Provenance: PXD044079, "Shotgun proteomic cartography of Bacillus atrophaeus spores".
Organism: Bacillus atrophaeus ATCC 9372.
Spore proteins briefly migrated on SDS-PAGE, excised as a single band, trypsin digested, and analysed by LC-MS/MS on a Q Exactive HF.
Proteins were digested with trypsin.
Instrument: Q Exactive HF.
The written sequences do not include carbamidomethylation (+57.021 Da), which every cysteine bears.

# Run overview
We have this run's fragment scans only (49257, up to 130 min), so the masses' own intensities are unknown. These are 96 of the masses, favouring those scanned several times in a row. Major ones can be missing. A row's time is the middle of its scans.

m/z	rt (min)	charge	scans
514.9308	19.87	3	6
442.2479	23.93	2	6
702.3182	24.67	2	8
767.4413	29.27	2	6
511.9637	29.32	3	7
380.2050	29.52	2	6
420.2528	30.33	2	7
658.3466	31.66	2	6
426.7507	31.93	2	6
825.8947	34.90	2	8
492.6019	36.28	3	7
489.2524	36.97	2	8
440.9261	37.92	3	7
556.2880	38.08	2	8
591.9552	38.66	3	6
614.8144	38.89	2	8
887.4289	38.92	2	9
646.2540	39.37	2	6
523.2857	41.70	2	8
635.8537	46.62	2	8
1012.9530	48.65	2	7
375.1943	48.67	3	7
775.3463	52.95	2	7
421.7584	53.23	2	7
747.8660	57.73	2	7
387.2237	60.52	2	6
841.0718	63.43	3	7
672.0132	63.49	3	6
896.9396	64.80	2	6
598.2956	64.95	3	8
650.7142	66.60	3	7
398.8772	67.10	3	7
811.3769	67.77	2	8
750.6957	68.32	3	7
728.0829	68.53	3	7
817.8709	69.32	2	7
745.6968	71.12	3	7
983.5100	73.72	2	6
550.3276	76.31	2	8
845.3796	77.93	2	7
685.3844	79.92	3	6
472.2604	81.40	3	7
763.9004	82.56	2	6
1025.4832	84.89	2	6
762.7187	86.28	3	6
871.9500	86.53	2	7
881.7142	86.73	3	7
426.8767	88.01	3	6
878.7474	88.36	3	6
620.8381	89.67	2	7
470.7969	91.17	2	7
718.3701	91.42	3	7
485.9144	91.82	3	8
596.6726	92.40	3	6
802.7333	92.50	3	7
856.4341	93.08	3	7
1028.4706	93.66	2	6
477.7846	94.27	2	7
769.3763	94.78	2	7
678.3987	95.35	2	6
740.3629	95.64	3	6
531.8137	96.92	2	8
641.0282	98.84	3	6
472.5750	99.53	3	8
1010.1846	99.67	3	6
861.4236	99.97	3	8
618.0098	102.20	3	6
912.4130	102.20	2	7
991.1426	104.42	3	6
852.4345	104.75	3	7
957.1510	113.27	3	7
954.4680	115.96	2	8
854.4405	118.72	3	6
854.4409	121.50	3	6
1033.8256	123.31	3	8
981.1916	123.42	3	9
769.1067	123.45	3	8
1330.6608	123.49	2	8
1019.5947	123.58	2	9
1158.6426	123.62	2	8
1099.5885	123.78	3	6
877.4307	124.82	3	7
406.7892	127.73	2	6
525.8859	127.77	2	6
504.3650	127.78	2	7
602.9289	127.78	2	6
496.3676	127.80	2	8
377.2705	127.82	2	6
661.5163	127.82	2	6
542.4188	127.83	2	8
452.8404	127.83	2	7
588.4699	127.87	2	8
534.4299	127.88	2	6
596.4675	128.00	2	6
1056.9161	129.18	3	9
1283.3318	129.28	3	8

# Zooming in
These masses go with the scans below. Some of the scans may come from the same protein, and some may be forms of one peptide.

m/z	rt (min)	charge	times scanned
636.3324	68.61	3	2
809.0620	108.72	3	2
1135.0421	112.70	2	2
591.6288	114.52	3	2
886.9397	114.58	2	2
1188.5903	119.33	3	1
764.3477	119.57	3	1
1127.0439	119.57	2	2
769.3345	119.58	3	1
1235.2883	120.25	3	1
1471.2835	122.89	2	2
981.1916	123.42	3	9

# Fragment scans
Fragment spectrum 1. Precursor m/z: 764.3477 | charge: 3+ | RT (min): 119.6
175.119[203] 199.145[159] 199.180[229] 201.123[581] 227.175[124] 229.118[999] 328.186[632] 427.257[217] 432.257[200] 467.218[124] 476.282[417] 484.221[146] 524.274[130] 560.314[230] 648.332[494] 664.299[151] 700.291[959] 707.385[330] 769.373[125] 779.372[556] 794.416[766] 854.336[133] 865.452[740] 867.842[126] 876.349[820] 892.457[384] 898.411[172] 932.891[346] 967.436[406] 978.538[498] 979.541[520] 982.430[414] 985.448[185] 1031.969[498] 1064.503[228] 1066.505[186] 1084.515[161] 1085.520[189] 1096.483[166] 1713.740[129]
Proposed sequence: VEVVIPEEYMGDIMGDITSR plus a calcium ion in place of two protons (+37.947 Da), site not determined - 0.90
Source protein: Elongation factor G (fusA, A0ABN3ZF15)
Fragment annotation:
| m/z | ion |
|---|---|
| 175.119 | y1+ |
| 199.145 | VV internal |
| 201.123 | a2+ |
| 229.118 | b2+ |
| 328.186 | b3+ |
| 427.257 | b4+ |
| 476.282 | y4+ |
| 648.332 | y6+ |
| 779.372 | y7+ |
| 867.842 | y15-NH3++ |
| 876.349 | y15++ |
| 892.457 | y8+ |
| 932.891 | y16++ |
| 982.430 | y17++ |
| 1031.969 | y18++ |
| 1064.503 | y10+ |
| 1096.483 | b9+ |

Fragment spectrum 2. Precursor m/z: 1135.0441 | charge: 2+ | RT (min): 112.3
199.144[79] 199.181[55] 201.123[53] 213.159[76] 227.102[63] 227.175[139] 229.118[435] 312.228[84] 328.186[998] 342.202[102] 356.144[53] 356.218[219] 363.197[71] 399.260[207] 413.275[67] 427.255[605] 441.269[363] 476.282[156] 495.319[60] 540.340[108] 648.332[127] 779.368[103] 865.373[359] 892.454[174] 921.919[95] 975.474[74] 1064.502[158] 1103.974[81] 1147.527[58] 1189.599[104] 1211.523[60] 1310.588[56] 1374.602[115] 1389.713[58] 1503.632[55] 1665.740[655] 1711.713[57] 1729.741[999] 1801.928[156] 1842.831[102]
Against scan 1, this peptide measures about 21.95 Da lighter. The peaks in common include that scan's b2+, b3+, b4+, y4+, y6+, y7+, y8+ and y10+. Moved by the same mass, divided by the ion's charge: scan 1's y15++ to 865.373, y16++ to 921.919.
Proposed sequence: VEVVIPEEYM[Oxidation]GDIMGDITSR - 0.99
Source protein: Elongation factor G (fusA, A0ABN3ZF15)
Fragment annotation:
| m/z | ion |
|---|---|
| 199.144 | VV internal |
| 201.123 | a2+ |
| 213.159 | VI internal |
| 227.102 | PE internal |
| 229.118 | b2+ |
| 312.228 | VVI internal |
| 328.186 | b3+ |
| 356.144 | PEE internal |
| 363.197 | y3+ |
| 399.260 | a4+ |
| 427.255 | b4+ |
| 441.269 | EVVI internal |
| 476.282 | y4+ |
| 540.340 | b5+ |
| 648.332 | y6+ |
| 779.368 | y7+ |
| 865.373 | y15++ |
| 892.454 | y8+ |
| 921.919 | y16++ |
| 1064.502 | y10+ |
| 1211.523 | y11+ |
| 1374.602 | y12+ |
| 1503.632 | y13+ |
| 1665.740 | y15-CH4SO+ |
| 1711.713 | y15-H2O+ |
| 1729.741 | y15+ |
| 1842.831 | y16+ |

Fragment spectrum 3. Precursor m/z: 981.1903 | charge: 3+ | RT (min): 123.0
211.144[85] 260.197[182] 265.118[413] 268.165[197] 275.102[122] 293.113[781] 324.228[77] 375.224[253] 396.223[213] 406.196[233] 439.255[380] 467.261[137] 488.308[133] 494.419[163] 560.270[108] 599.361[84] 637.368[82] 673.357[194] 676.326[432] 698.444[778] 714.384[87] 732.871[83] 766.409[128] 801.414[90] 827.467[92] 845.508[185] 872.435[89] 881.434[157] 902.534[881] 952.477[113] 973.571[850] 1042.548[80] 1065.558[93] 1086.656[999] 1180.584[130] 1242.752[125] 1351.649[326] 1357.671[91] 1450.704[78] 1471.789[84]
Proposed sequence: EYIPAVQAGLEDALDNGVIAGFPLIDIK - 0.99
Source protein: Elongation factor G (fusA, A0ABN3ZF15)
Fragment annotation:
| m/z | ion |
|---|---|
| 211.144 | IP internal |
| 260.197 | y2+ |
| 265.118 | a2+ |
| 268.165 | PAV internal |
| 275.102 | b2-H2O+ |
| 293.113 | b2+ |
| 324.228 | PLI internal |
| 375.224 | y3+ |
| 396.223 | PAVQ internal |
| 406.196 | b3+ |
| 439.255 | PLID internal |
| 467.261 | PAVQA internal |
| 488.308 | y4+ |
| 673.357 | b6+ |
| 698.444 | y6+ |
| 801.414 | b7+ |
| 845.508 | y7+ |
| 902.534 | y8+ |
| 973.571 | y9+ |
| 1042.548 | b10+ |
| 1086.656 | y10+ |
| 1242.752 | y12+ |
| 1357.671 | b13+ |

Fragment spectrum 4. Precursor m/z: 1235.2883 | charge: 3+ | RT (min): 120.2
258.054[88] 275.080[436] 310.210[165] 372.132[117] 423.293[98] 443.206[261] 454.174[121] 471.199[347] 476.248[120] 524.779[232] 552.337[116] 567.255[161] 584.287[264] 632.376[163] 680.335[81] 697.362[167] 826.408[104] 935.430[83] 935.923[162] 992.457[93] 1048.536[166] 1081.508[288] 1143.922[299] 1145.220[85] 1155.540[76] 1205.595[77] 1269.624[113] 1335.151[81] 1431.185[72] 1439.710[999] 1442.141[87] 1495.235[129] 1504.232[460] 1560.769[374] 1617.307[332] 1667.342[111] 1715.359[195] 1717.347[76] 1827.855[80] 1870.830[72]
Proposed sequence: CNPVLLEPIMKVEVVIPEEYMGDIMGDITSRR - 0.90
Source protein: Elongation factor G (fusA, A0ABN3ZF15)
Fragment annotation:
| m/z | ion |
|---|---|
| 258.054 | b2-NH3+ |
| 275.080 | b2+ |
| 310.210 | PVL internal |
| 372.132 | b3+ |
| 423.293 | PVLL internal |
| 454.174 | b4-NH3+ |
| 471.199 | b4+ |
| 524.779 | y9++ |
| 567.255 | b5-NH3+ |
| 584.287 | b5+ |
| 632.376 | y5+ |
| 680.335 | b6-NH3+ |
| 697.362 | b6+ |
| 826.408 | b7+ |
| 935.430 | y16++ |
| 935.923 | y16++ 13C |
| 1048.536 | y9+ |
| 1143.922 | y30+++ |
| 1155.540 | y20++ |
| 1431.185 | y25-NH3++ |
| 1439.710 | y25++ |
| 1495.235 | y26-H2O++ |
| 1504.232 | y26++ |
| 1560.769 | y27++ |
| 1617.307 | y28++ |
| 1715.359 | y30++ |

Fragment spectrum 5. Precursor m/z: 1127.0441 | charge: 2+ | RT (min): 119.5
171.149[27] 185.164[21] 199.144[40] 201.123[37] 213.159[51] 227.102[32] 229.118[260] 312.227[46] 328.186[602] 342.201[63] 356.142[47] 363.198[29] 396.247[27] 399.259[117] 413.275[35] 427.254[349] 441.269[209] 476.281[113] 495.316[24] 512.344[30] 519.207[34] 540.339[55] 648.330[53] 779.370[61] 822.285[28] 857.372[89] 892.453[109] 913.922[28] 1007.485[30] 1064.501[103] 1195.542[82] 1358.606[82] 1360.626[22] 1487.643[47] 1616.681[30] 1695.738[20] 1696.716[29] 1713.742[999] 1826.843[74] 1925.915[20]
Against scan 2, the neutral mass is about 16.00 Da lighter. Shared peaks include scan 2's b4+, b5+, y3+, y4+, y6+, y7+, y8+ and y10+. Shifted by that mass, divided by the ion's charge: scan 2's y11+ to 1195.542, y12+ to 1358.606, y13+ to 1487.643, y15+ to 1713.742, y15++ to 857.372.
Proposed sequence: VEVVIPEEYMGDIMGDITSR - 0.99
Source protein: Elongation factor G (fusA, A0ABN3ZF15)
Fragment annotation:
| m/z | ion |
|---|---|
| 171.149 | VV-CO internal |
| 185.164 | VI-CO internal |
| 199.144 | VV internal |
| 201.123 | a2+ |
| 213.159 | VI internal |
| 227.102 | PE internal |
| 229.118 | b2+ |
| 312.227 | VVI internal |
| 328.186 | b3+ |
| 356.142 | PEE internal |
| 363.198 | y3+ |
| 399.259 | a4+ |
| 427.254 | b4+ |
| 441.269 | EVVI internal |
| 476.281 | y4+ |
| 512.344 | a5+ |
| 519.207 | PEEY internal |
| 540.339 | b5+ |
| 648.330 | y6+ |
| 779.370 | y7+ |
| 857.372 | y15++ |
| 892.453 | y8+ |
| 913.922 | y16++ |
| 1007.485 | y9+ |
| 1064.501 | y10+ |
| 1195.542 | y11+ |
| 1358.606 | y12+ |
| 1487.643 | y13+ |
| 1616.681 | y14+ |
| 1695.738 | y15-H2O+ |
| 1696.716 | y15-NH3+ |
| 1713.742 | y15+ |

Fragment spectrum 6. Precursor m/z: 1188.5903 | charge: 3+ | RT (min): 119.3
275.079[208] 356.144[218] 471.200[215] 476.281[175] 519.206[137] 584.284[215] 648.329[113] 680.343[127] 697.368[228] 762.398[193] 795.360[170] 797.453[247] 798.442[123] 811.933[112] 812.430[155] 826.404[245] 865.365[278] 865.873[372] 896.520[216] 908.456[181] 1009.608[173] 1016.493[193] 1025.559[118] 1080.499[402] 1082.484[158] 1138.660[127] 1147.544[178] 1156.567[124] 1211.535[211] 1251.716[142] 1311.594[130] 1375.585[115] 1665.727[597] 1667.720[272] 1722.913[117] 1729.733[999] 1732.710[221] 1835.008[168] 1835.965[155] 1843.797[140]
Compared with scan 2, this peptide measures about 1294.68 Da heavier. The peaks in common include that scan's y4+, y6+, y11+, y15+ and y15++. Shifted by that mass: that scan's b5+ to 1835.008 (b16+ here).
Proposed sequence: CNPVLLEPIMKVEVVIPEEYMGDIM[Oxidation]GDITSR - 0.90
Source protein: Elongation factor G (fusA, A0ABN3ZF15)
Fragment annotation:
| m/z | ion |
|---|---|
| 275.079 | b2+ |
| 356.144 | PEE internal |
| 471.200 | b4+ |
| 476.281 | y4+ |
| 519.206 | PEEY internal |
| 584.284 | b5+ |
| 648.329 | y6+ |
| 680.343 | b6-NH3+ |
| 697.368 | b6+ |
| 762.398 | b13++ |
| 795.360 | y7+ |
| 811.933 | b14++ |
| 812.430 | b14++ 13C |
| 826.404 | b7+ |
| 865.365 | y15++ |
| 865.873 | y15++ 13C |
| 1016.493 | y10-CH4SO+ |
| 1080.499 | y10+ |
| 1211.535 | y11+ |
| 1665.727 | y15-CH4SO+ |
| 1729.733 | y15+ |
| 1835.008 | b16+ |

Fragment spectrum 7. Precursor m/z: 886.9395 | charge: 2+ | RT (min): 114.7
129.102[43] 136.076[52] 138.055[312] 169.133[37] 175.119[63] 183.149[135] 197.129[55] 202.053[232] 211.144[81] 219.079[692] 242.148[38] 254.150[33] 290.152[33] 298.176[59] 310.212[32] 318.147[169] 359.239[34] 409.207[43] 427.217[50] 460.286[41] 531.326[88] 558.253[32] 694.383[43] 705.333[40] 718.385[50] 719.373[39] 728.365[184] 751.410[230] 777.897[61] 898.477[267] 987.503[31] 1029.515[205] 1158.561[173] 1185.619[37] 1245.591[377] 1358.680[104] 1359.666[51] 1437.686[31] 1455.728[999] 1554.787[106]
Proposed sequence: AM[Oxidation]VPLSEMFGYATALR - 0.99
Source protein: Elongation factor G (fusA, A0ABN3ZF15)
Fragment annotation:
| m/z | ion |
|---|---|
| 136.076 | imm(Y) |
| 169.133 | VP-CO internal |
| 175.119 | y1+ |
| 183.149 | PL-CO internal |
| 197.129 | VP internal |
| 211.144 | PL internal |
| 219.079 | b2+ |
| 254.150 | b3-CH4SO+ |
| 290.152 | a3+ |
| 298.176 | PLS internal |
| 310.212 | VPL internal |
| 318.147 | b3+ |
| 359.239 | y3+ |
| 427.217 | PLSE internal |
| 460.286 | y4+ |
| 531.326 | y5+ |
| 694.383 | y6+ |
| 728.365 | y13++ |
| 751.410 | y7+ |
| 777.897 | y14++ |
| 898.477 | y8+ |
| 1029.515 | y9+ |
| 1158.561 | y10+ |
| 1245.591 | y11+ |
| 1358.680 | y12+ |
| 1455.728 | y13+ |
| 1554.787 | y14+ |

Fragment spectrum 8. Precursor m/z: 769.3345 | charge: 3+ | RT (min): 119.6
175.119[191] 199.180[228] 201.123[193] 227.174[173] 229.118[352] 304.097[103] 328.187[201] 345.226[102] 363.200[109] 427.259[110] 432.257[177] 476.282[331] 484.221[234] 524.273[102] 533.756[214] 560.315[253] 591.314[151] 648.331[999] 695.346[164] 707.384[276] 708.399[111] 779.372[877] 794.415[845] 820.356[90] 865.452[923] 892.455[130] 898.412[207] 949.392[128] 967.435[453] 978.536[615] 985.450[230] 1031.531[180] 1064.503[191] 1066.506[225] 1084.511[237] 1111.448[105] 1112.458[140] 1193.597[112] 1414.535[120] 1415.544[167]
Compared with scan 5, this peptide measures about 52.91 Da heavier. Shared peaks include that scan's b3+, b4+, y3+, y4+, y6+, y7+, y8+ and y10+.
Proposed sequence: VEVVIPEEYMGDIMGDITSR with an iron(III) ion in place of three protons (+52.911 Da) (unlocalised) - 0.90
Source protein: Elongation factor G (fusA, A0ABN3ZF15)
Fragment annotation:
| m/z | ion |
|---|---|
| 175.119 | y1+ |
| 201.123 | a2+ |
| 229.118 | b2+ |
| 304.097 | MGD internal |
| 328.187 | b3+ |
| 363.200 | y3+ |
| 427.259 | b4+ |
| 476.282 | y4+ |
| 591.314 | y5+ |
| 648.331 | y6+ |
| 779.372 | y7+ |
| 892.455 | y8+ |
| 1064.503 | y10+ |
| 1111.448 | b9+ |
| 1112.458 | b9+ 13C |
| 1414.535 | b12+ |
| 1415.544 | b12+ 13C |

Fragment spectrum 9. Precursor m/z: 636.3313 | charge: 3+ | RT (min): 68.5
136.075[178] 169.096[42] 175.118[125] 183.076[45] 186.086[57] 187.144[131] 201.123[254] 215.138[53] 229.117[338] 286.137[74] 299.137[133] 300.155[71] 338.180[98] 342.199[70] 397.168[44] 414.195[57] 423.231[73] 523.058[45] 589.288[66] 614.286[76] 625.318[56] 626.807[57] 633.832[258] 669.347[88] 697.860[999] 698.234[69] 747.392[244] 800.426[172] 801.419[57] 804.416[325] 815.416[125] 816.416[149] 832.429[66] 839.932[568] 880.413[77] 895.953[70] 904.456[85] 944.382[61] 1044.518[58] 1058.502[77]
Proposed sequence: VEANVGAPQVAYRETFR - 0.99
Source protein: Elongation factor G (fusA, A0ABN3ZF15)
Fragment annotation:
| m/z | ion |
|---|---|
| 136.075 | imm(Y) |
| 169.096 | AP internal |
| 175.118 | y1+ |
| 186.086 | AN internal |
| 201.123 | a2+ |
| 229.117 | b2+ |
| 300.155 | b3+ |
| 397.168 | b4-NH3+ |
| 414.195 | b4+ |
| 423.231 | y3+ |
| 625.318 | y10-NH3++ |
| 633.832 | y10++ |
| 669.347 | y11++ |
| 697.860 | y12++ |
| 747.392 | y13++ |
| 804.416 | y14++ |
| 839.932 | y15++ |
| 904.456 | y16++ |

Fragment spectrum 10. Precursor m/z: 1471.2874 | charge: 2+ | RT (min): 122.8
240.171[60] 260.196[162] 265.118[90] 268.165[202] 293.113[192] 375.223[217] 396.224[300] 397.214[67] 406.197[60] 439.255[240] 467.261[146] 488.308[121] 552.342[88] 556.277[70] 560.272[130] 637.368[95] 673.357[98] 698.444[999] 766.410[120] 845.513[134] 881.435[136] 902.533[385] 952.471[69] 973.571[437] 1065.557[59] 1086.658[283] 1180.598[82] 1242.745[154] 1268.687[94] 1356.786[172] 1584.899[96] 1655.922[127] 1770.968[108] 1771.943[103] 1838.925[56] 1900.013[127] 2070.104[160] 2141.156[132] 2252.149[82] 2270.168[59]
The same neutral mass as scan 3, in a different charge state and at about the same time. Recurring here: that scan's y3+, y4+, y6+, y7+, y8+, y9+, y10+ and y12+.
Proposed sequence: EYIPAVQAGLEDALDNGVIAGFPLIDIK - 0.99
Source protein: Elongation factor G (fusA, A0ABN3ZF15)
Fragment annotation:
| m/z | ion |
|---|---|
| 260.196 | y2+ |
| 265.118 | a2+ |
| 268.165 | PAV internal |
| 293.113 | b2+ |
| 375.223 | y3+ |
| 396.224 | PAVQ internal |
| 406.197 | b3+ |
| 439.255 | PLID internal |
| 467.261 | PAVQA internal |
| 488.308 | y4+ |
| 552.342 | PLIDI internal |
| 556.277 | b5-H2O+ |
| 673.357 | b6+ |
| 698.444 | y6+ |
| 845.513 | y7+ |
| 902.533 | y8+ |
| 973.571 | y9+ |
| 1086.658 | y10+ |
| 1242.745 | y12+ |
| 1268.687 | y25++ |
| 1356.786 | y13+ |
| 1584.899 | y15+ |
| 1655.922 | y16+ |
| 1770.968 | y17+ |
| 1900.013 | y18+ |
| 2070.104 | y20+ |
| 2141.156 | y21+ |

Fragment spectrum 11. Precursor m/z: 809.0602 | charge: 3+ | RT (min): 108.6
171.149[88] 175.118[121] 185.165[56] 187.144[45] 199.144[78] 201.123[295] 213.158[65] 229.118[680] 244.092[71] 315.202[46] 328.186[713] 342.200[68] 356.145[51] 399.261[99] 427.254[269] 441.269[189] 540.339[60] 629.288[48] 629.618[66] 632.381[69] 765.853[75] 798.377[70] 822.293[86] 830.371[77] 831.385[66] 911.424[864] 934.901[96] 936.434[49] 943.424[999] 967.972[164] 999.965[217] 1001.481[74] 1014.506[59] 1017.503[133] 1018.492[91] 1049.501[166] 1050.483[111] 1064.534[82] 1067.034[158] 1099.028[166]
Against scan 2, this peptide measures about 156.09 Da heavier. The peaks in common include that scan's b2+, b3+, b4+ and b5+. Shifted by that mass, divided by the ion's charge: that scan's y4+ to 632.381 (y5+ here), y15++ to 943.424 (y16++ here), y16++ to 999.965 (y17++ here).
Proposed sequence: VEVVIPEEYMGDIM[Oxidation]GDITSRR - 0.50; VEVVIPEEYM[Oxidation]GDIMGDITSRR - 0.35
Source protein: Elongation factor G (fusA, A0ABN3ZF15)
Fragment annotation (first sequence):
| m/z | ion |
|---|---|
| 171.149 | VV-CO internal |
| 175.118 | y1+ |
| 185.165 | VI-CO internal |
| 199.144 | VV internal |
| 201.123 | a2+ |
| 213.158 | VI internal |
| 229.118 | b2+ |
| 328.186 | b3+ |
| 356.145 | PEE internal |
| 399.261 | a4+ |
| 427.254 | b4+ |
| 441.269 | EVVI internal |
| 540.339 | b5+ |
| 632.381 | y5+ |
| 765.853 | y13++ |
| 798.377 | y14-CH4SO++ |
| 830.371 | y14++ |
| 911.424 | y16-CH4SO++ |
| 934.901 | y16-NH3++ |
| 943.424 | y16++ |
| 999.965 | y17++ |
| 1017.503 | y18-CH4SO++ |
| 1049.501 | y18++ |
| 1067.034 | y19-CH4SO++ |
| 1099.028 | y19++ |

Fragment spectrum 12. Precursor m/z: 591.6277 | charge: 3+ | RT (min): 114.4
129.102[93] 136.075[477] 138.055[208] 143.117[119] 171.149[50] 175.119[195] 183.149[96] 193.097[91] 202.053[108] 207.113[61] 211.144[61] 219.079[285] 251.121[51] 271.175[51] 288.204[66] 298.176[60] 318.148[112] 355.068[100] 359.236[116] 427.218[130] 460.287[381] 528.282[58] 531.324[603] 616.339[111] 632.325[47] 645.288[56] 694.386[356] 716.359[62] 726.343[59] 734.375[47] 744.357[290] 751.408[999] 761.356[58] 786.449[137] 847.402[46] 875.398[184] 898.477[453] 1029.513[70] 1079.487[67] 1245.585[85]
Same neutral mass as scan 7, at another charge and at about the same time. Recurring here: scan 7's y3+, y4+, y5+, y6+, y7+, y8+, y9+ and y11+.
Proposed sequence: AM[Oxidation]VPLSEMFGYATALR - 0.99
Source protein: Elongation factor G (fusA, A0ABN3ZF15)
Fragment annotation:
| m/z | ion |
|---|---|
| 136.075 | imm(Y) |
| 175.119 | y1+ |
| 183.149 | PL-CO internal |
| 211.144 | PL internal |
| 219.079 | b2+ |
| 271.175 | y2-NH3+ |
| 288.204 | y2+ |
| 298.176 | PLS internal |
| 318.148 | b3+ |
| 359.236 | y3+ |
| 427.218 | PLSE internal |
| 460.287 | y4+ |
| 528.282 | b5+ |
| 531.324 | y5+ |
| 694.386 | y6+ |
| 716.359 | a7+ |
| 726.343 | b7-H2O+ |
| 734.375 | y7-NH3+ |
| 744.357 | b7+ |
| 751.408 | y7+ |
| 847.402 | a8+ |
| 875.398 | b8+ |
| 898.477 | y8+ |
| 1029.513 | y9+ |
| 1079.487 | b10+ |
| 1245.585 | y11+ |

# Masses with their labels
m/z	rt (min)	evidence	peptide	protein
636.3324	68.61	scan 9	VEANVGAPQVAYRETFR	fusA
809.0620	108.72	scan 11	VEVVIPEEYMGDIM[Oxidation]GDITSRR (site uncertain)	fusA
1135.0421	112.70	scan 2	VEVVIPEEYM[Oxidation]GDIMGDITSR	fusA
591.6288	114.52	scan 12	AM[Oxidation]VPLSEMFGYATALR	fusA
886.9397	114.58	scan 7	AM[Oxidation]VPLSEMFGYATALR	fusA
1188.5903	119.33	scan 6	CNPVLLEPIMKVEVVIPEEYMGDIM[Oxidation]GDITSR	fusA
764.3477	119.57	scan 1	VEVVIPEEYMGDIMGDITSR and a calcium ion in place of two protons (+37.947 Da), position not fixed by the fragments	fusA
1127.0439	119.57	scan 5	VEVVIPEEYMGDIMGDITSR	fusA
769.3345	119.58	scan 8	VEVVIPEEYMGDIMGDITSR, carrying an iron(III) ion in place of three protons (+52.911 Da) at an undetermined site	fusA
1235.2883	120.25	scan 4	CNPVLLEPIMKVEVVIPEEYMGDIMGDITSRR	fusA
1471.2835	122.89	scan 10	EYIPAVQAGLEDALDNGVIAGFPLIDIK	fusA
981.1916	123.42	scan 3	EYIPAVQAGLEDALDNGVIAGFPLIDIK	fusA

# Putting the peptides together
- Scans 1, 2, 3, 4, 5, 6, 7, 8, 9, 10, 11 and 12: 7 peptides of Elongation factor G (fusA, A0ABN3ZF15). These scans cover residues 470-486, 535-562, 595-626 and 643-658 of its 692 residues.